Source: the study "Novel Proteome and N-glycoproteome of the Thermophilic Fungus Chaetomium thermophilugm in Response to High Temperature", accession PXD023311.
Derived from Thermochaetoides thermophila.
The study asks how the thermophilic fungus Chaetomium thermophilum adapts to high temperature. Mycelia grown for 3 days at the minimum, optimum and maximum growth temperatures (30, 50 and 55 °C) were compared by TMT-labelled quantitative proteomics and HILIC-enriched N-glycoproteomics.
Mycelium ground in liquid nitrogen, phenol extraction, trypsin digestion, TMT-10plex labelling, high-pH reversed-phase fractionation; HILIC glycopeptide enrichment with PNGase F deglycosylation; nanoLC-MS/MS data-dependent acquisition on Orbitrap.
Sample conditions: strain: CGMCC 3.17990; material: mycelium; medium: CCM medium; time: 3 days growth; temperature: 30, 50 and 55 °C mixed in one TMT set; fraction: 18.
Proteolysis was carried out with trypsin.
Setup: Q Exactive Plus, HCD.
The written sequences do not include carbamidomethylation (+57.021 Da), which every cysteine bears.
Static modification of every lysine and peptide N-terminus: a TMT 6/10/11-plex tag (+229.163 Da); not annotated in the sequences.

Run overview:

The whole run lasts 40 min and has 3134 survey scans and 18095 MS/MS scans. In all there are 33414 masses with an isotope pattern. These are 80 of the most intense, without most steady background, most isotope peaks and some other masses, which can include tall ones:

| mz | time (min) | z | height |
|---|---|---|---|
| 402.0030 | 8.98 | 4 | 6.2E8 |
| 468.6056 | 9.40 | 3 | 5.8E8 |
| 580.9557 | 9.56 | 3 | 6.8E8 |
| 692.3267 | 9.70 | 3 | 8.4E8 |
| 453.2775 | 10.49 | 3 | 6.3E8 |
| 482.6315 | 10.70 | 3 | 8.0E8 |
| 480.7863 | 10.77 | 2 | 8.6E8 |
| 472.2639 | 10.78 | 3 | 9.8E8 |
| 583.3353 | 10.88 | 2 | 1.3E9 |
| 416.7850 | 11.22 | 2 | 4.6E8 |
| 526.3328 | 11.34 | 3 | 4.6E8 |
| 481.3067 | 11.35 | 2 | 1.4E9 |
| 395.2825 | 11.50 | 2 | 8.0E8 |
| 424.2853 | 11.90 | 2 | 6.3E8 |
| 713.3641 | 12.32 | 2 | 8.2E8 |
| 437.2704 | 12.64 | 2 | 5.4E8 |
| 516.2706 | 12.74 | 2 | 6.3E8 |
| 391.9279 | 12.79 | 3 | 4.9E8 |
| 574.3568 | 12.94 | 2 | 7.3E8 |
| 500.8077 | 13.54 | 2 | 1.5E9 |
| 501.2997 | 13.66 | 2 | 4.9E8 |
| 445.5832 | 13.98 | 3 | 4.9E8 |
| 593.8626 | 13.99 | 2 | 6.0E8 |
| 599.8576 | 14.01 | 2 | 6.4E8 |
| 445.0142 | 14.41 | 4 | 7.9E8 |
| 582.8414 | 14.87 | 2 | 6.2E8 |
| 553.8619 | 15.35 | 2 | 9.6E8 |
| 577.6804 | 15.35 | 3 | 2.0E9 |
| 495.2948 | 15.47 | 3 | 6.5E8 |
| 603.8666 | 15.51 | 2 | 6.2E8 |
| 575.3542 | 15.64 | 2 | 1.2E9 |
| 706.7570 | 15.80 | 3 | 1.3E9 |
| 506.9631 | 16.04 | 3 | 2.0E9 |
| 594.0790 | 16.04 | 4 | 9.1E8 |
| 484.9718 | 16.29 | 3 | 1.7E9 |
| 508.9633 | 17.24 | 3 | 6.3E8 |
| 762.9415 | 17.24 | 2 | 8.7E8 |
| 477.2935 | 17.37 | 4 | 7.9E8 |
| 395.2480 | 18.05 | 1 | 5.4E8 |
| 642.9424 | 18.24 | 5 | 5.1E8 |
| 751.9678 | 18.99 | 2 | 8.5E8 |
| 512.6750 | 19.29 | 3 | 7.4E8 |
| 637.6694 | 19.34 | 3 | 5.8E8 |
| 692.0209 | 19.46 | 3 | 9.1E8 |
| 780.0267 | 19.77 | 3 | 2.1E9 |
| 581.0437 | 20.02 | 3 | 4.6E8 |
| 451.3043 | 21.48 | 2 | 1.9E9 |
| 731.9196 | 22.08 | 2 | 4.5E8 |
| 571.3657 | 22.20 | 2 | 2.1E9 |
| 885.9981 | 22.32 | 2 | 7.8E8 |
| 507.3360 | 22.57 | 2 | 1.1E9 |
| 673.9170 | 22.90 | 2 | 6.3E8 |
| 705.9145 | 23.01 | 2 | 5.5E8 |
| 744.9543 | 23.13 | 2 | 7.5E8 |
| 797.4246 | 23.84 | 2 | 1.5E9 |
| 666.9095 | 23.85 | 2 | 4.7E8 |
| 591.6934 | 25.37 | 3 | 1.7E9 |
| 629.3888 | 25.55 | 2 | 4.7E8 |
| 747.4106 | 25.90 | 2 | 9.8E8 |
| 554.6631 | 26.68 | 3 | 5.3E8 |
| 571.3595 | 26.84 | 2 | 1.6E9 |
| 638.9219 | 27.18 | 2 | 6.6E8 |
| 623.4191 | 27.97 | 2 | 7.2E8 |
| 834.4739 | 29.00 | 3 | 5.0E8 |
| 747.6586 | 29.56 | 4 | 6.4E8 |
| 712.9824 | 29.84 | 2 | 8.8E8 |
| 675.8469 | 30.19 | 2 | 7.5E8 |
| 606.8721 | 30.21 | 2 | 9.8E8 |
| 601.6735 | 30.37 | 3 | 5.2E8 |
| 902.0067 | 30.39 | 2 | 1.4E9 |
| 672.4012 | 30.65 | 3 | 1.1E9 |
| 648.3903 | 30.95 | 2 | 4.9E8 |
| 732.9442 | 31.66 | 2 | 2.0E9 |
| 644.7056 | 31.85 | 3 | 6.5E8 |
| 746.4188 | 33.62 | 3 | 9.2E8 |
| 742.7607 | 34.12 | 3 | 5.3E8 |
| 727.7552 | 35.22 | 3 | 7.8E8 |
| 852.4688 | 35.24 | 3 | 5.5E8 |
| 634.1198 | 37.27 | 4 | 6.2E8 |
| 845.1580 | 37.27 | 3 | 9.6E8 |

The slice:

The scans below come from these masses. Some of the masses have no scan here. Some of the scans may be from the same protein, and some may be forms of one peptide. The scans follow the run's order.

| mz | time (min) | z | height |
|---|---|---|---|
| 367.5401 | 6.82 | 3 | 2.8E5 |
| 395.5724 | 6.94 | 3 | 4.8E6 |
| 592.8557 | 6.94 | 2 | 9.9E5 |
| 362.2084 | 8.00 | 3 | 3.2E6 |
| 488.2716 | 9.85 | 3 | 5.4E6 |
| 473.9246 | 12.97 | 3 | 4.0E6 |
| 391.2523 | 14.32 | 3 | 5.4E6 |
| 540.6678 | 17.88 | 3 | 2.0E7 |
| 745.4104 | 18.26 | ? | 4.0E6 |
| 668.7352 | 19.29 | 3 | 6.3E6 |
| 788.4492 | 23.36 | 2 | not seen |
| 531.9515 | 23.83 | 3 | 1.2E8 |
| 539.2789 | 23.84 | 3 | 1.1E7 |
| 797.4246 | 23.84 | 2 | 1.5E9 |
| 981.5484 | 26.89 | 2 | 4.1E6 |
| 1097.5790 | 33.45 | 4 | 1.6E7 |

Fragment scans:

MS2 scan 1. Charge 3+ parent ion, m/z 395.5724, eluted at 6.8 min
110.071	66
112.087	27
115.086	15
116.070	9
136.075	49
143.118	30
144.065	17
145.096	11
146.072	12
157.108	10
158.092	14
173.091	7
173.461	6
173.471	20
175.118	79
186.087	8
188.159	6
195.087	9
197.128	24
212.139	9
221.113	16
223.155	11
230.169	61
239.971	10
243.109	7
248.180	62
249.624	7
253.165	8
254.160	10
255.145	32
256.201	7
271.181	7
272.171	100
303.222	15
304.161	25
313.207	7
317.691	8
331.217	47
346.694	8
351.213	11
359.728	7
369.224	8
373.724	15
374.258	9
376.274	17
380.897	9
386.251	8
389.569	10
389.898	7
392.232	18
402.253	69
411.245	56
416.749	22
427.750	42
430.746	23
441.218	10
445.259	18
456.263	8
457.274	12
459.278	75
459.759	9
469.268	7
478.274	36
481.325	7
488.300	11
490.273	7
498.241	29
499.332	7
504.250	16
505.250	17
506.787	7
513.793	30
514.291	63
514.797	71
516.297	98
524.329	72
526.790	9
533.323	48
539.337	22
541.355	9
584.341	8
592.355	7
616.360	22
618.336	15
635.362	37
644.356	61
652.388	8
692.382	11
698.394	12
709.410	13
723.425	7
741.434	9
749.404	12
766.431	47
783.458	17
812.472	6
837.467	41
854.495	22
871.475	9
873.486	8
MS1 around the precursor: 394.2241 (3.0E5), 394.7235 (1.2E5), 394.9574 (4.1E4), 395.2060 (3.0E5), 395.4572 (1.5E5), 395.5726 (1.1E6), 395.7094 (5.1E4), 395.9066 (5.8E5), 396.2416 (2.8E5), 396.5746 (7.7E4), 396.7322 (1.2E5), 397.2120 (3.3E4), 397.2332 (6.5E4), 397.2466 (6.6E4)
Assignment: TAGGQIRPR
Est. probability: 99%
Source protein: Alpha-acetolactate decarboxylase (CTHT_0019020, G0S2Z2, Chaetomium thermophilum)
Fragment ions:
y1 175.118
y2 272.171
y4 541.355
y4 2+ 271.181
y7 783.458
y7 2+ 392.232
y8 854.495
y8 2+ 427.750
b1 331.217
b2 402.253
b3 459.278
b4 516.297
b5 644.356
b7 2+ 457.274
y1-H2O 157.108
y1-NH3 158.092
y2-H2O 254.160
y2-NH3 255.145
y3-NH3 411.245
y4-NH3 524.329
y5-NH3 652.388
y6-NH3 709.410
y7-NH3 766.431
y8-NH3 837.467
a1 303.222
a2 374.258
a4 488.300
a5 616.360
parent-H2O 3+ 389.569
parent-NH3 3+ 389.898
GQ internal 186.087
GGQ internal 243.109
Imm-R-NH3 112.087
tag ion 230.169

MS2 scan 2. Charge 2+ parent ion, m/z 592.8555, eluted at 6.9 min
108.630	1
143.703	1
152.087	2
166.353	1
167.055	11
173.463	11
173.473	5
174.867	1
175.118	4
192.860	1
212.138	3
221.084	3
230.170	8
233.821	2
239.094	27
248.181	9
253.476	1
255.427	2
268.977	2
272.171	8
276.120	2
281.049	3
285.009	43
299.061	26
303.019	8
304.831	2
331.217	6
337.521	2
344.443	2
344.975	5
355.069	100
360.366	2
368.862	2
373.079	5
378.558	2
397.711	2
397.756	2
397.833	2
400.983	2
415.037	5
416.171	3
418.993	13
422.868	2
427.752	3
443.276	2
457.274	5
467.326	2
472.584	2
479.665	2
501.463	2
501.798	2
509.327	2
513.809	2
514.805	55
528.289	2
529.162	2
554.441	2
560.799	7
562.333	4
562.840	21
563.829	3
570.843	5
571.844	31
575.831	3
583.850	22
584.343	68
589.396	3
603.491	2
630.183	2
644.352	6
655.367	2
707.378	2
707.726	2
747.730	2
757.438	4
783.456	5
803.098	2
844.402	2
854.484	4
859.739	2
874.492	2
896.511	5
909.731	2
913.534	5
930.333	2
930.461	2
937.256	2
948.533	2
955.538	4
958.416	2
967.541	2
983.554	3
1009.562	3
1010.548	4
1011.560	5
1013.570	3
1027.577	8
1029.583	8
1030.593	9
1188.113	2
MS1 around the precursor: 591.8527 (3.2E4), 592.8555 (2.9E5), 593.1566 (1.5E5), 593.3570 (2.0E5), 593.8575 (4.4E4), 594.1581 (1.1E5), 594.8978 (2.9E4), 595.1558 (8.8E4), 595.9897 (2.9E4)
The same neutral mass as scan 1, at another charge and at about the same time. Recurring here: scan 1's b1, b5, b7 2+, y1, y2, y7, y8 and y8 2+.
Assignment: TAGGQIRPR
Est. probability: 95%
Source protein: Alpha-acetolactate decarboxylase (CTHT_0019020, G0S2Z2, Chaetomium thermophilum)
Fragment ions:
y1 175.118
y2 272.171
y7 783.456
y8 854.484
y8 2+ 427.752
b1 331.217
b5 644.352
b6 757.438
b7 913.534
b7 2+ 457.274
b7-NH3 896.511
parent-H2O 2+ 583.850
parent-NH3 2+ 584.343
tag ion 230.170

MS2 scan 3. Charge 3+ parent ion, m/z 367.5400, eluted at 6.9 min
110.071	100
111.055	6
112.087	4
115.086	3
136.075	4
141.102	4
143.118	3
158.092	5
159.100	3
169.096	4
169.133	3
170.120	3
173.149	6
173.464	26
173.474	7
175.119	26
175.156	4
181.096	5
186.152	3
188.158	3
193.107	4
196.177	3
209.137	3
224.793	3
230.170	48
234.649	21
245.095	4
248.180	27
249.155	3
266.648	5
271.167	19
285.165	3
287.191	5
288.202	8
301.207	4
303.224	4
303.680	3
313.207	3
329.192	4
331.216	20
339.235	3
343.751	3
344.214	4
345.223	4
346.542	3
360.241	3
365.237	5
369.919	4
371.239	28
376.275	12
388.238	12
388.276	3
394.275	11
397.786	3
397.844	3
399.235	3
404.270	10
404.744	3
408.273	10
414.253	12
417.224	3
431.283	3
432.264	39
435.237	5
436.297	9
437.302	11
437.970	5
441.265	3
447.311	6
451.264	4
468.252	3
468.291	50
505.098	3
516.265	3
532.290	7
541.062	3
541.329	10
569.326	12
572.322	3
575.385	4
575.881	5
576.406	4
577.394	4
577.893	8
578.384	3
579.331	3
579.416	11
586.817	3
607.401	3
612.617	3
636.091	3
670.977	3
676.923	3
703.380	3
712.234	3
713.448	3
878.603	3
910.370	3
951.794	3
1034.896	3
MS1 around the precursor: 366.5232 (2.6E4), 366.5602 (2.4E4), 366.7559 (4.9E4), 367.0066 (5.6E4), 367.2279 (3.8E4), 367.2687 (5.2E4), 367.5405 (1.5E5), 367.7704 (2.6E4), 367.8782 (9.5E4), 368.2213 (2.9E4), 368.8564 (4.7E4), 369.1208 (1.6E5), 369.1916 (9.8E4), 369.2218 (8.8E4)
Assignment: TTHPM(+15.99)IR
Est. probability: 99%
Source protein: Uncharacterized protein (CTHT_0038060, G0S898, Chaetomium thermophilum)
Fragment ions:
y1 175.119
y2 288.202
y3 435.237
y4 532.290
y4 2+ 266.648
b1 331.216
b2 432.264
b3 569.326
b3 2+ 285.165
y1-NH3 158.092
y3-CH4SO 371.239
y3-H2O 417.224
y4-CH4SO 468.291
y4-CH4SO 2+ 234.649
b2-H2O 414.253
a1 303.224
a2 404.270
a3 541.329
Imm-H 110.071
Imm-R-NH3 112.087
tag ion 230.170

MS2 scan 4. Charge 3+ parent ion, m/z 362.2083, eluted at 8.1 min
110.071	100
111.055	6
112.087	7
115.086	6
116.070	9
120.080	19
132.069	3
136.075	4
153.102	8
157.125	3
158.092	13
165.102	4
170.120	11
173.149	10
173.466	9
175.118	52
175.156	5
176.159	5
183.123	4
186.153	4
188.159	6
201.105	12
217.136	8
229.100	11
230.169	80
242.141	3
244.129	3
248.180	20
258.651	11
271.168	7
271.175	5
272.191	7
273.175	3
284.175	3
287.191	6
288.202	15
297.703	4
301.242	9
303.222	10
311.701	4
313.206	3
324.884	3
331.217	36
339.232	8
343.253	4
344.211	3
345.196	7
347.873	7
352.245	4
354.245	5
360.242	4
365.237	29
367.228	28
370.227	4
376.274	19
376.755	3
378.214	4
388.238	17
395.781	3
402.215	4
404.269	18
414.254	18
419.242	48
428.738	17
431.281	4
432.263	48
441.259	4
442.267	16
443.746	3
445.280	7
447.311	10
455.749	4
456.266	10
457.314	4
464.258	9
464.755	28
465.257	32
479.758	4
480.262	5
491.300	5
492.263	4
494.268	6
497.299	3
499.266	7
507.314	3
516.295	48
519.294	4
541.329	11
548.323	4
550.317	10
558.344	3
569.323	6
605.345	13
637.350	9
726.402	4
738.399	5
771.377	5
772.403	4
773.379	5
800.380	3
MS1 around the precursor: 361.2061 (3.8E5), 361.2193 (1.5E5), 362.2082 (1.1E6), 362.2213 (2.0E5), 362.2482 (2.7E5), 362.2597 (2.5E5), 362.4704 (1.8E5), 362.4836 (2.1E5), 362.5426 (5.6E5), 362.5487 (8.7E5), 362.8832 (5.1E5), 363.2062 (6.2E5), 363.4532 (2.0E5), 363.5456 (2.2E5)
Against scan 3, this peptide measures about 16.00 Da lighter. Shared peaks include scan 3's b1, b2, b3, y1 and y2. Moved by the same mass, divided by the ion's charge: scan 3's y3 to 419.242, y4 to 516.295, y4 2+ to 258.651.
Assignment: TTHPMIR
Est. probability: 99%
Source protein: Uncharacterized protein (CTHT_0038060, G0S898, Chaetomium thermophilum)
Fragment ions:
y1 175.118
y2 288.202
y3 419.242
y4 516.295
y4 2+ 258.651
b1 331.217
b2 432.263
b3 569.323
b6 2+ 455.749
y1-NH3 158.092
y2-NH3 271.175
y3-NH3 402.215
y4-NH3 499.266
b2-H2O 414.254
a1 303.222
a2 404.269
a3 541.329
Imm-H 110.071
Imm-R-NH3 112.087
tag ion 230.169

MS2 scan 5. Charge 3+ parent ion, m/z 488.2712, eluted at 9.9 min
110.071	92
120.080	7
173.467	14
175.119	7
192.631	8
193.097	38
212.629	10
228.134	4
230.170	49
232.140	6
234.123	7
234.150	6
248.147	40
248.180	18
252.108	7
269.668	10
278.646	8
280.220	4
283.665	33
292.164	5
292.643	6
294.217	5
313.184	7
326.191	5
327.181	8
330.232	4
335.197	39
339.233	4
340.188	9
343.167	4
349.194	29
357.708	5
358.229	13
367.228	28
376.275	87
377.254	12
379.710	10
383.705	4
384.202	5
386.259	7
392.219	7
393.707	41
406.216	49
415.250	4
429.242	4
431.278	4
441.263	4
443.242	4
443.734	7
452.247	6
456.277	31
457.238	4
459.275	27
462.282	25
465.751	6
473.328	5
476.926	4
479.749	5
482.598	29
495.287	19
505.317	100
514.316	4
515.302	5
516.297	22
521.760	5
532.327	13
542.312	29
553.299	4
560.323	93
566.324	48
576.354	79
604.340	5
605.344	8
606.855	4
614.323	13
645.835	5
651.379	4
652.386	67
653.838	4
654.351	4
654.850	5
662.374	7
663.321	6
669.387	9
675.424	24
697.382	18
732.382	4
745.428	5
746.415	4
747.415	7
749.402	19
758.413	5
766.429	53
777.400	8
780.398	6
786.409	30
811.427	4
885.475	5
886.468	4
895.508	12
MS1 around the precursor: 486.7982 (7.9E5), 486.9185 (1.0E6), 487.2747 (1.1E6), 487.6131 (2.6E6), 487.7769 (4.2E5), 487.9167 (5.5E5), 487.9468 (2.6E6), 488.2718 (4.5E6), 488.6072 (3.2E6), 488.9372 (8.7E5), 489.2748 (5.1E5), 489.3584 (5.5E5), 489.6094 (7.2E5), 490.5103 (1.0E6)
Assignment: QTTHNFEK
Est. probability: 99%
Source protein: Alpha-acetolactate decarboxylase (CTHT_0019020, G0S2Z2, Chaetomium thermophilum)
Fragment ions:
y1 376.275
y2 505.317
y3 652.386
y4 766.429
y5 2+ 452.247
y7 2+ 553.299
b1 358.229
b2 459.275
b3 560.323
b4 697.382
b4 2+ 349.194
b5 811.427
b5 2+ 406.216
b6 2+ 479.749
y4-NH3 749.402
y5-H2O 885.475
y5-NH3 886.468
y5-H2O 2+ 443.242
y5-NH3 2+ 443.734
b2-H2O 441.263
b3-H2O 542.312
b4-H2O 2+ 340.188
a1 330.232
a2 431.278
a3 532.327
a4 669.387
parent-NH3 3+ 482.598
HN internal 252.108
Imm-H 110.071
Imm-F 120.080
tag ion 230.170

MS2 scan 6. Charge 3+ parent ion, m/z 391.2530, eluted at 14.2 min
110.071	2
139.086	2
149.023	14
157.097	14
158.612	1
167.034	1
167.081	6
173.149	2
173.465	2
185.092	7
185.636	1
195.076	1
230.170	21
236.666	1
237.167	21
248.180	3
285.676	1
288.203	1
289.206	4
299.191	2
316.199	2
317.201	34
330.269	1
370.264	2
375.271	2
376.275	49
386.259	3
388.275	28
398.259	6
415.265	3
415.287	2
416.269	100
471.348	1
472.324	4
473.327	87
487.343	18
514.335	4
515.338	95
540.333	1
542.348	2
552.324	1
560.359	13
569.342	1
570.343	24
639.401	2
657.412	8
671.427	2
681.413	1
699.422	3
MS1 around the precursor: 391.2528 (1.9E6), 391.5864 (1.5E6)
Assignment: none found

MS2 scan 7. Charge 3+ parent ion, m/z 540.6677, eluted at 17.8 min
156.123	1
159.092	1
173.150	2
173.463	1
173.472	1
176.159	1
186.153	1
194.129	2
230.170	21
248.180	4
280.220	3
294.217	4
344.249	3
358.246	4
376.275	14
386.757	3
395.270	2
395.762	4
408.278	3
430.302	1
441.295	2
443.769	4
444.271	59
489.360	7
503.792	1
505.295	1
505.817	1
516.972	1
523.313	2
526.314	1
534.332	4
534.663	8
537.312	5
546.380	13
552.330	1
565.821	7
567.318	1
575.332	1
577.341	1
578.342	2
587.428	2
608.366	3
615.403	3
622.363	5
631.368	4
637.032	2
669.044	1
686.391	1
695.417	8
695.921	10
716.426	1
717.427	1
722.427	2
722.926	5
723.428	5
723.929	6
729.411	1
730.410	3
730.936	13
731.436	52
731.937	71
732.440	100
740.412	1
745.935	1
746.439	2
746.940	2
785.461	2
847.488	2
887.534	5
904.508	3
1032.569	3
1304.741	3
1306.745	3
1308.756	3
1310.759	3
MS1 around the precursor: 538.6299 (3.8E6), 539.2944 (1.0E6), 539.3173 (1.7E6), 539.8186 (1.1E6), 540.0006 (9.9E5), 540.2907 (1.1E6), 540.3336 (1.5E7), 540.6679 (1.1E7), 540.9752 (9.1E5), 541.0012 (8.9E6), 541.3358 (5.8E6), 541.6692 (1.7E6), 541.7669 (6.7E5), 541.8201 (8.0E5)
Assignment: KQGDWGLK via the M+1 peak
Est. probability: 99%
Source protein: Uncharacterized protein (CTHT_0038060, G0S898, Chaetomium thermophilum)
Fragment ions:
y1 376.275
y2 489.360
y3 546.380
y5 847.488
y6 904.508
y7 1032.569
b1 587.428
b1 2+ 294.217
b2 2+ 358.246
b3 2+ 386.757
b4 887.534
b4 2+ 444.271
b5 2+ 537.312
b6 2+ 565.821
b7 2+ 622.363
parent-H2O 3+ 534.332
parent-NH3 3+ 534.663
Imm-W 159.092
tag ion 230.170

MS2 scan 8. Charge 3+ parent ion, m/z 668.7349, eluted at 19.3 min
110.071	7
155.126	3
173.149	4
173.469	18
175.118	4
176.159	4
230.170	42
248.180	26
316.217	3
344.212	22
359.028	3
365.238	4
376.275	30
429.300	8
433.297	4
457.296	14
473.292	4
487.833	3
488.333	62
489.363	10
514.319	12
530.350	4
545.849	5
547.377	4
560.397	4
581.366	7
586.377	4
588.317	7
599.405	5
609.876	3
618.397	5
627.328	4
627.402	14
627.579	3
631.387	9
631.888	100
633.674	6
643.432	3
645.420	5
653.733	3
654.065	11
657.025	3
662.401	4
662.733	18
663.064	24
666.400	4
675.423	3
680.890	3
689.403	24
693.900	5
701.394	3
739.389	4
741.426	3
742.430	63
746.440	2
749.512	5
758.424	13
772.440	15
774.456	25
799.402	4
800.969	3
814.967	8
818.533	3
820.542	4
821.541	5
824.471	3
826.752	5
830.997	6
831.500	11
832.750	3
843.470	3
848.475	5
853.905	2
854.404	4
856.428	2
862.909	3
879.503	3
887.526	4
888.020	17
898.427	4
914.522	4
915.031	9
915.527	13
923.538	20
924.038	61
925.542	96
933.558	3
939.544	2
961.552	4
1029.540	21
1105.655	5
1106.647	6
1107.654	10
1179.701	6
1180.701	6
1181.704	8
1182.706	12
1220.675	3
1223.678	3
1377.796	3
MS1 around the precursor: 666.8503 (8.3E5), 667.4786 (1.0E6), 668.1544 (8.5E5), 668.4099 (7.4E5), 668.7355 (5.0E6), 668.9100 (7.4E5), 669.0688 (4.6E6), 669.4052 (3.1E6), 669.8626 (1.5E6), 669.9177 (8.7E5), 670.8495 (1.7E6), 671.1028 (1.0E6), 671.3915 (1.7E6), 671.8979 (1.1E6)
Assignment: NIGLN(+0.98)TADKEIK
Est. probability: 99%
Source protein: RNA recognition motif-containing protein (CTHT_0044440, G0S940, Chaetomium thermophilum)
Fragment ions:
y1 376.275
y2 489.363
y3 618.397
y4 2+ 488.333
y5 2+ 545.849
y6 2+ 581.366
y7 2+ 631.888
y8 1377.796
y8 2+ 689.403
y10 2+ 774.456
y11 2+ 830.997
b1 344.212
b2 457.296
b3 514.319
b4 627.402
b5 742.430
b6 843.470
b7 914.522
b8 1029.540
b9 2+ 693.900
b10 2+ 758.424
b11 2+ 814.967
y8-NH3 2+ 680.890
a1 316.217
a2 429.300
a4 599.405
parent-H2O 3+ 662.733
parent-NH3 3+ 663.064
DK internal 473.292
tag ion 230.170
y11 2+ M+1 831.500

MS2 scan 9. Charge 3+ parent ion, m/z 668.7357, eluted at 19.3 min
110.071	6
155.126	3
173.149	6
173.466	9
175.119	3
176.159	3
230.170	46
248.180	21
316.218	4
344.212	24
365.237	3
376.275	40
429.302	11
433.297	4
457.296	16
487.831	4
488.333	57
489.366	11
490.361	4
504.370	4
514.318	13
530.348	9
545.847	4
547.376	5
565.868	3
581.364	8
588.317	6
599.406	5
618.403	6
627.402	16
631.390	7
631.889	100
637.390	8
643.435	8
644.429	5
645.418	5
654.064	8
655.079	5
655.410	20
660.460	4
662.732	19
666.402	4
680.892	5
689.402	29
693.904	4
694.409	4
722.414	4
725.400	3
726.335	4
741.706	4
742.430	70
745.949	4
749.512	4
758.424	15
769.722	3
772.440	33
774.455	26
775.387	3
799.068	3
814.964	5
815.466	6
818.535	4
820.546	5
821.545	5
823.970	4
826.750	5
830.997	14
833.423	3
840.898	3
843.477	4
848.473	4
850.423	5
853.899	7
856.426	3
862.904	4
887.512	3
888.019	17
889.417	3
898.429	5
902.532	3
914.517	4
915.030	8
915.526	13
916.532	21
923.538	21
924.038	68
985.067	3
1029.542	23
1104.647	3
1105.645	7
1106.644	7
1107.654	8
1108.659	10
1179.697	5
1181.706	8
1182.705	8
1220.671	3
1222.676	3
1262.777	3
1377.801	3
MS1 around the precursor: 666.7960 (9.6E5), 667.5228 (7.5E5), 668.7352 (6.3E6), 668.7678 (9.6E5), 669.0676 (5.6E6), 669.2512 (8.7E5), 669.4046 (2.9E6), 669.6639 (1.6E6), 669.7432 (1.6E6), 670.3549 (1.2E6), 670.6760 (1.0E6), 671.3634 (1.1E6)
Same precursor as scan 8 and at about the same time. Shared peaks include scan 8's y4 2+, y5 2+, y6 2+, y7 2+, y8, y8 2+, y10 2+ and y11 2+.
Assignment: NIGLN(+0.98)TADKEIK
Est. probability: 99%
Source protein: RNA recognition motif-containing protein (CTHT_0044440, G0S940, Chaetomium thermophilum)
Fragment ions:
y1 376.275
y3 618.403
y4 2+ 488.333
y5 2+ 545.847
y6 2+ 581.364
y7 1262.777
y7 2+ 631.889
y8 1377.801
y8 2+ 689.402
y9 2+ 745.949
y10 2+ 774.455
y11 2+ 830.997
b1 344.212
b2 457.296
b3 514.318
b4 627.402
b5 742.430
b6 843.477
b7 914.517
b8 1029.542
b9 2+ 693.904
b10 2+ 758.424
b11 2+ 814.964
y8-NH3 2+ 680.892
b5-NH3 725.400
a1 316.218
a2 429.302
a4 599.406
parent-H2O 3+ 662.732
tag ion 230.170
b9 2+ M+1 694.409
b11 2+ M+1 815.466

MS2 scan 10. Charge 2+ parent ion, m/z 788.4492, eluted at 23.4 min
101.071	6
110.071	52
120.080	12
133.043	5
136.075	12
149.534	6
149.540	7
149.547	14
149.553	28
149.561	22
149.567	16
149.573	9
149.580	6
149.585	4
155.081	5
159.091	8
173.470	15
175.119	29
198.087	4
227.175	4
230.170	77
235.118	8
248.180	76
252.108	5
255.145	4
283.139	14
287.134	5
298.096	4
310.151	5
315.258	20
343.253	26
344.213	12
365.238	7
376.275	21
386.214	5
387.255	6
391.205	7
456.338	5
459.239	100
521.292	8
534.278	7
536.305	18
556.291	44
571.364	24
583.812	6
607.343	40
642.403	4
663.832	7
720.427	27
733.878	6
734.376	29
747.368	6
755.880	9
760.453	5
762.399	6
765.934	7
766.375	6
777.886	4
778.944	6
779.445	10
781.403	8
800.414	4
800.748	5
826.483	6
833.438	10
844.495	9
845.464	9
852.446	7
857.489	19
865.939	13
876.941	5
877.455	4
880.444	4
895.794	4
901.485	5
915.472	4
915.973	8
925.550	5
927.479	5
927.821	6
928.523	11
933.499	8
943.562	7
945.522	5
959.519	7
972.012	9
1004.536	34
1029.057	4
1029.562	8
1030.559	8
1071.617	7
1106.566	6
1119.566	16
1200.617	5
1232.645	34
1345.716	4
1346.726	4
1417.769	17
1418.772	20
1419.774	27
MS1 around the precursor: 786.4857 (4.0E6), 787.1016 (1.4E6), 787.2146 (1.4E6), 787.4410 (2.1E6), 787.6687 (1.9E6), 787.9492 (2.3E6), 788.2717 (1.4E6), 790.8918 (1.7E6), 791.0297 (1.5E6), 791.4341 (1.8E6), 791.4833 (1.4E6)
Assignment: no reliable match

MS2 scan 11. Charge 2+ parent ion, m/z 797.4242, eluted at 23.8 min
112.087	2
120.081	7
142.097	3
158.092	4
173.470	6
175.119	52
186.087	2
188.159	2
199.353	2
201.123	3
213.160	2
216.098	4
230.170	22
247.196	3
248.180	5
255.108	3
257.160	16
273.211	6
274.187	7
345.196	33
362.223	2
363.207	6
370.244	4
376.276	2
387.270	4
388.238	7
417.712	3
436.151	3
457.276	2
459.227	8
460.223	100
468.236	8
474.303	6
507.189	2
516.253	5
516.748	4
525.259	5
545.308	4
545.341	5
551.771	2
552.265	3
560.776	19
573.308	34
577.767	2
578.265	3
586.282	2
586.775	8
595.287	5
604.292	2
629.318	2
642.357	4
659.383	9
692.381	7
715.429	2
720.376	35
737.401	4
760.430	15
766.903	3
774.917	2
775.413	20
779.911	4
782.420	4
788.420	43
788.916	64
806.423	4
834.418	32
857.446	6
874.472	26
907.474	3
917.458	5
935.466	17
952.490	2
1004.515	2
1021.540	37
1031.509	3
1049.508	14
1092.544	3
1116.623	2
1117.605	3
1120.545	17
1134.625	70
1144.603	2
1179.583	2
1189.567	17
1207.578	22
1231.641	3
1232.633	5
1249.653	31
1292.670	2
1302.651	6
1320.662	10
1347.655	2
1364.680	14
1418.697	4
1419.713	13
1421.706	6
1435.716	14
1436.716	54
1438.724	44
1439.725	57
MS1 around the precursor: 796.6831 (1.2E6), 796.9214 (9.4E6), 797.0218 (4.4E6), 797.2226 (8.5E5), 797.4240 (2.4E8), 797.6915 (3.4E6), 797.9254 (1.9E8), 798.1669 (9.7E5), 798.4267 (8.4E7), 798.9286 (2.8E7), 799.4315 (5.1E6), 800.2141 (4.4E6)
Assignment: DDLFNTNASIVR
Est. probability: 99%
Source protein: Malate dehydrogenase (CTHT_0032190, G0S4Z3, Chaetomium thermophilum)
Fragment ions:
y1 175.119
y2 274.187
y3 387.270
y4 474.303
y5 545.341
y6 659.383
y7 760.430
y8 874.472
y9 1021.540
y10 1134.625
y11 1249.653
b1 345.196
b2 460.223
b3 573.308
b4 720.376
b5 834.418
b6 935.466
b7 1049.508
b8 1120.545
b9 1207.578
b10 1320.662
y1-NH3 158.092
y2-NH3 257.160
y3-NH3 370.244
y4-NH3 457.276
y6-NH3 642.357
y8-NH3 857.446
y9-NH3 1004.515
y10-H2O 1116.623
y10-NH3 1117.605
y11-H2O 1231.641
y11-NH3 1232.633
b6-H2O 917.458
b9-H2O 1189.567
b10-H2O 1302.651
a3 545.308
a4 692.381
a5 806.423
a6 907.474
a8 1092.544
a9 1179.583
a10 1292.670
parent-H2O 2+ 788.420
parent-NH3 2+ 788.916
NA internal 186.087
SI internal 201.123
IV internal 213.160
NT internal 216.098
Imm-R-NH3 112.087
Imm-F 120.081
tag ion 230.170

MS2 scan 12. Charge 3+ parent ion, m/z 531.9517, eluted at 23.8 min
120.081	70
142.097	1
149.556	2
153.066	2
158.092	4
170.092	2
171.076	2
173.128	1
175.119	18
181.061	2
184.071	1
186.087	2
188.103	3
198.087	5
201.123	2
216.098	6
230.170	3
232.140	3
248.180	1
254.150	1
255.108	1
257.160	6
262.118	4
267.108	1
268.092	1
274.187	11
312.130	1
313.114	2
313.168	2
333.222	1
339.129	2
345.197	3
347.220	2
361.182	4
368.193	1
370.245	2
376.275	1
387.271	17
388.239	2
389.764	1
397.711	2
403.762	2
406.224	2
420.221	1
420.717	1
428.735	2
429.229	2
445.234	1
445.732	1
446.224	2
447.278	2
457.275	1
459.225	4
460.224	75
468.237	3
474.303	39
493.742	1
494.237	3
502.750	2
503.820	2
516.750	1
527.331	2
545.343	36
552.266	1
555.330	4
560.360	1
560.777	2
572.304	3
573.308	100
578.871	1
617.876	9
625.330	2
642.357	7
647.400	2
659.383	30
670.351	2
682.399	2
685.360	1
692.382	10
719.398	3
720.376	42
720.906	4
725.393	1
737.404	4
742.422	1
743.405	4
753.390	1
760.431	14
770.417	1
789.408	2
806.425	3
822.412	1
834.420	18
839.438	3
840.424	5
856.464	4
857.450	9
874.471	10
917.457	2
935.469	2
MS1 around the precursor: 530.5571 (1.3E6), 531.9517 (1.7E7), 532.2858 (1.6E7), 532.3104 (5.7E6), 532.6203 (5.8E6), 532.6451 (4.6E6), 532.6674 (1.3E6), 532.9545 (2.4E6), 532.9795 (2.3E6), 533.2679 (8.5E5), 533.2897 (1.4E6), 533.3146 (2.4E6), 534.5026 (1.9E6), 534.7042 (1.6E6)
Same neutral mass as scan 11, at another charge and at about the same time. Shared peaks include that scan's y1, y2, y3, y4, y5, y6, y7 and y8.
Assignment: DDLFNTNASIVR
Est. probability: 99%
Source protein: Malate dehydrogenase (CTHT_0032190, G0S4Z3, Chaetomium thermophilum)
Fragment ions:
y1 175.119
y2 274.187
y3 387.271
y4 474.303
y5 545.343
y6 659.383
y7 760.431
y8 874.471
y11 2+ 625.330
b1 345.197
b2 460.224
b3 573.308
b4 720.376
b5 834.420
b6 935.469
y1-NH3 158.092
y2-NH3 257.160
y3-NH3 370.245
y4-NH3 457.275
y5-H2O 527.331
y6-NH3 642.357
y7-H2O 742.422
y7-NH3 743.405
y8-H2O 856.464
y8-NH3 857.450
y8-H2O 2+ 428.735
y8-NH3 2+ 429.229
b6-H2O 917.457
a4 692.382
a5 806.425
SI-CO internal 173.128
NA internal 186.087
NT-CO internal 188.103
NT-H2O internal 198.087
SI internal 201.123
NT internal 216.098
FN internal 262.118
Imm-F 120.081
tag ion 230.170

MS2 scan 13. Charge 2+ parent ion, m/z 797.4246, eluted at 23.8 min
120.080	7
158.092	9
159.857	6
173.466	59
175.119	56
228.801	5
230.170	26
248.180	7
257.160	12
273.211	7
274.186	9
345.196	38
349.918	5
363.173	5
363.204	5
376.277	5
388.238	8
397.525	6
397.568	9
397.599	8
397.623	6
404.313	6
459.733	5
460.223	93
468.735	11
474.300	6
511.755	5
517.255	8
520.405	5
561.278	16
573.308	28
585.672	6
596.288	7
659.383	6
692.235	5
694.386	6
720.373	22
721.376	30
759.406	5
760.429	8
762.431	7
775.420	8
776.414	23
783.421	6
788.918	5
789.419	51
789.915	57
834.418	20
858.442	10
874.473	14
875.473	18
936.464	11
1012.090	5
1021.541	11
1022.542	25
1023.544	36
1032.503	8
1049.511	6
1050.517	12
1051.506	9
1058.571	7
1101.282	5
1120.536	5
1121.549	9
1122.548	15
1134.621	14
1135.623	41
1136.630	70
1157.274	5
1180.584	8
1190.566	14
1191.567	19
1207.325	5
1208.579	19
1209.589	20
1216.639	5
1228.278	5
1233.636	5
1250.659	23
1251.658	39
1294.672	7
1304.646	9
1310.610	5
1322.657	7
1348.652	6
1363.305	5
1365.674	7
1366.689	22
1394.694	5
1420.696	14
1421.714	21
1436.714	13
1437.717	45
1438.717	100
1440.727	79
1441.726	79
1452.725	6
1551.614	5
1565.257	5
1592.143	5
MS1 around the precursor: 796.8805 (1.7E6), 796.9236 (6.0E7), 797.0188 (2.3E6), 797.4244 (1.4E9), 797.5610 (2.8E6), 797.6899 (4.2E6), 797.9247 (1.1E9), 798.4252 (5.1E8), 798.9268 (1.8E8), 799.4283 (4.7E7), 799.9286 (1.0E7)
Same precursor as scan 11 and at about the same time. Shared peaks include scan 11's y1, y2, y4, y6, y7, y8, y9 and y10.
Assignment: DDLFNTNASIVR
Est. probability: 99%
Source protein: Malate dehydrogenase (CTHT_0032190, G0S4Z3, Chaetomium thermophilum)
Fragment ions:
y1 175.119
y2 274.186
y4 474.300
y6 659.383
y7 760.429
y8 874.473
y9 1021.541
y10 1134.621
b1 345.196
b2 460.223
b3 573.308
b4 720.373
b5 834.418
b7 1049.511
b8 1120.536
y1-NH3 158.092
y2-NH3 257.160
parent-NH3 2+ 788.918
Imm-F 120.080
tag ion 230.170

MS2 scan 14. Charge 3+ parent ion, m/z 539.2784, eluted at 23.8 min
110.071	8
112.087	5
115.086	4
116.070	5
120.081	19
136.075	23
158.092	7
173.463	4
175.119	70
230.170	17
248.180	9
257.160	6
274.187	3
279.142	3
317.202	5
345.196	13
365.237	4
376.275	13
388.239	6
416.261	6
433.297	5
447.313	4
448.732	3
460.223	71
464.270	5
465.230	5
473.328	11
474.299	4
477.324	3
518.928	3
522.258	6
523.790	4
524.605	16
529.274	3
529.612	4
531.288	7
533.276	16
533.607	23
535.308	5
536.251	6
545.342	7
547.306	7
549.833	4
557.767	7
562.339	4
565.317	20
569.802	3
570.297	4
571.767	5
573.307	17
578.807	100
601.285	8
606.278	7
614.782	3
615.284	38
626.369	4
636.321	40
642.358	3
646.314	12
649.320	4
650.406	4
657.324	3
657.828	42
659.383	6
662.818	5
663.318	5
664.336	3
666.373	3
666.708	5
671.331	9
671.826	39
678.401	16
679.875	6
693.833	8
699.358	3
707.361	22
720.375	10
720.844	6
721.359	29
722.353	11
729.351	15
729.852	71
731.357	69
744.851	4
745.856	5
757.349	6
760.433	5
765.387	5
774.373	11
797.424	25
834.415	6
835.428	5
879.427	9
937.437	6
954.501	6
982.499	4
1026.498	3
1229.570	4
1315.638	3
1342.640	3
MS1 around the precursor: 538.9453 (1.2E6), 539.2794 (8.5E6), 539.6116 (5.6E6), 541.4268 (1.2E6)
Assignment: no confident match

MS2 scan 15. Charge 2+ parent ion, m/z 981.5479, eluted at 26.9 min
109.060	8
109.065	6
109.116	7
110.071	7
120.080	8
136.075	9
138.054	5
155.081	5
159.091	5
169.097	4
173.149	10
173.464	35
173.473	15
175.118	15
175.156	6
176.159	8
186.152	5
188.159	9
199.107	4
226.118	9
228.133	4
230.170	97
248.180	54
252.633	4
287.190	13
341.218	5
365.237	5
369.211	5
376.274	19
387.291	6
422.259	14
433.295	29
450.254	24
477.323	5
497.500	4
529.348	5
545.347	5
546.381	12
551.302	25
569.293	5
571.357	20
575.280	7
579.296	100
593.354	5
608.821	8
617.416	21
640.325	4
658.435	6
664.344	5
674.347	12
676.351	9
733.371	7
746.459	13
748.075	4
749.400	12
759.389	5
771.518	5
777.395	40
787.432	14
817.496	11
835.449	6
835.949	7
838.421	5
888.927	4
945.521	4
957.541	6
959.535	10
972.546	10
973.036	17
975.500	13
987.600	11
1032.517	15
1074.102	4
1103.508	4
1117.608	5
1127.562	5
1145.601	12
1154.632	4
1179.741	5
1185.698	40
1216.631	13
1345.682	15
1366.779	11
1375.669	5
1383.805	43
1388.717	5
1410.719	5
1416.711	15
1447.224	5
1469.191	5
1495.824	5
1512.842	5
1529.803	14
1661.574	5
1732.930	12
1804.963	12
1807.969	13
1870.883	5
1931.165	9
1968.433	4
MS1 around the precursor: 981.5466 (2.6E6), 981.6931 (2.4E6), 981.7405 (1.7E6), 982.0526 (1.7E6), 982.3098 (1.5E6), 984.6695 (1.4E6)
Assignment: none found

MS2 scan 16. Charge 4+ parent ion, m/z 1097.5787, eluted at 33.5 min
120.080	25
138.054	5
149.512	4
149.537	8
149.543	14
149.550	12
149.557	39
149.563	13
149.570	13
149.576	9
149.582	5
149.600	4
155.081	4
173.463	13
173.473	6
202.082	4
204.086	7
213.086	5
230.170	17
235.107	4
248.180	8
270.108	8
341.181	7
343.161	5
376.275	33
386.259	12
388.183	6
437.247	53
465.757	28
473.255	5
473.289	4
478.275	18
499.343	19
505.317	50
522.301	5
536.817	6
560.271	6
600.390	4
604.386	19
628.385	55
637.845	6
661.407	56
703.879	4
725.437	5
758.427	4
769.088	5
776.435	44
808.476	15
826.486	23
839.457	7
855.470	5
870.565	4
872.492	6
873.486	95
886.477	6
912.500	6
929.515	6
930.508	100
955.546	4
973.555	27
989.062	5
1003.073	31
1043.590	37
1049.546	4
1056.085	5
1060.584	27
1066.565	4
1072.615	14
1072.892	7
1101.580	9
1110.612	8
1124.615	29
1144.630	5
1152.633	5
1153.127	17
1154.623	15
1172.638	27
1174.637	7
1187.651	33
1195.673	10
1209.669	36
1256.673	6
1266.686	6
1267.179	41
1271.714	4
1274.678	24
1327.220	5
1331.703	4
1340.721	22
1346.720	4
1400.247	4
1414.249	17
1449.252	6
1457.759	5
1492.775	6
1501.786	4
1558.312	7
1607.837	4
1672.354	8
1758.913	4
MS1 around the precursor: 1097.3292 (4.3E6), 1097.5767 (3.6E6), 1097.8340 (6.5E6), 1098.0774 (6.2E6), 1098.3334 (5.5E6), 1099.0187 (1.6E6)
Assignment: GVIEPTFVDSPLYKDQGIDFFSSNVELGPN(+0.98)GVEK via the M+1 peak
Est. probability: 90%
Source protein: Malate dehydrogenase (CTHT_0032190, G0S4Z3, Chaetomium thermophilum)
Fragment ions:
y1 376.275
y2 505.317
y3 604.386
y4 661.407
y5 776.435
y6 873.486
y6 2+ 437.247
y7 930.508
y7 2+ 465.757
y8 1043.590
y8 2+ 522.301
y9 1172.638
b2 386.259
b3 499.343
b4 628.385
b5 725.437
b6 826.486
b7 973.555
b8 1072.615
b9 1187.651
b10 1274.678
b14 2+ 1003.073
b15 2+ 1060.584
b16 2+ 1124.615
b17 2+ 1153.127
b18 2+ 1209.669
b19 2+ 1267.179
b20 2+ 1340.721
b21 2+ 1414.249
b22 2+ 1457.759
b24 2+ 1558.312
b25 2+ 1607.837
b26 2+ 1672.354
y5-H2O 758.427
y6-H2O 855.470
y7-H2O 912.500
y9-H2O 1154.623
b6-H2O 808.476
b7-H2O 955.546
b10-H2O 1256.673
b20-H2O 2+ 1331.703
b22-NH3 2+ 1449.252
b23-NH3 2+ 1492.775
a4 600.390
GP internal 155.081
SN internal 202.082
PN(+0.98) internal 213.086
FS internal 235.107
GPN(+0.98) internal 270.108
NVE internal 343.161
SSNV internal 388.183
KD internal 473.289
PTFVD internal 560.271
Imm-F 120.080
tag ion 230.170

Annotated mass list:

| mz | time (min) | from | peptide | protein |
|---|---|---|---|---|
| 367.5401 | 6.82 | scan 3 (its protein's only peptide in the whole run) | TTHPM(+15.99)IR | Uncharacterized protein (G0S898) (rests on one peptide) |
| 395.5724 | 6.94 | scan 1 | TAGGQIRPR | Alpha-acetolactate decarboxylase (G0S2Z2) |
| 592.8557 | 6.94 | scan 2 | TAGGQIRPR | Alpha-acetolactate decarboxylase (G0S2Z2) |
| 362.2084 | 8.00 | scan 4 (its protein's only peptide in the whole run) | TTHPMIR | Uncharacterized protein (G0S898) (rests on one peptide) |
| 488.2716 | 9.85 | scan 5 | QTTHNFEK | Alpha-acetolactate decarboxylase (G0S2Z2) |
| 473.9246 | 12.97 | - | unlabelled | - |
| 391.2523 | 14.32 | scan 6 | unlabelled | - |
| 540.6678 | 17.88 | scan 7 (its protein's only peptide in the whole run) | KQGDWGLK via the M+1 peak | Uncharacterized protein (G0S898) (rests on one peptide) |
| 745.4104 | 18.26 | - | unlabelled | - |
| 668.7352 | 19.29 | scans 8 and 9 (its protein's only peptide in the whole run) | NIGLN(+0.98)TADKEIK | RNA recognition motif-containing protein (G0S940) (rests on one peptide) |
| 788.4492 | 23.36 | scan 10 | unlabelled | - |
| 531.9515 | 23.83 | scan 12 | DDLFNTNASIVR | Malate dehydrogenase (G0S4Z3) |
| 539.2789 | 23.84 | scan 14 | unlabelled | - |
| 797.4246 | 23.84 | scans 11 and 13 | DDLFNTNASIVR | Malate dehydrogenase (G0S4Z3) |
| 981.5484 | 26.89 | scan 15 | unlabelled | - |
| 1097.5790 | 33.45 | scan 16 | GVIEPTFVDSPLYKDQGIDFFSSNVELGPN(+0.98)GVEK via the M+1 peak | Malate dehydrogenase (G0S4Z3) |

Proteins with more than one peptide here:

- Scans 1, 2 and 5: 2 peptides of Alpha-acetolactate decarboxylase (CTHT_0019020, G0S2Z2, Chaetomium thermophilum). These scans cover residues 129-137 and 147-154 of its 238 residues.
- Scans 3, 4 and 7: 2 peptides of Uncharacterized protein (CTHT_0038060, G0S898, Chaetomium thermophilum). These scans cover residues 59-66 and 77-83 of its 460 residues.
- Scans 11, 12, 13 and 16: 2 peptides of Malate dehydrogenase (CTHT_0032190, G0S4Z3, Chaetomium thermophilum). These scans cover residues 107-118 and 264-297 of its 336 residues.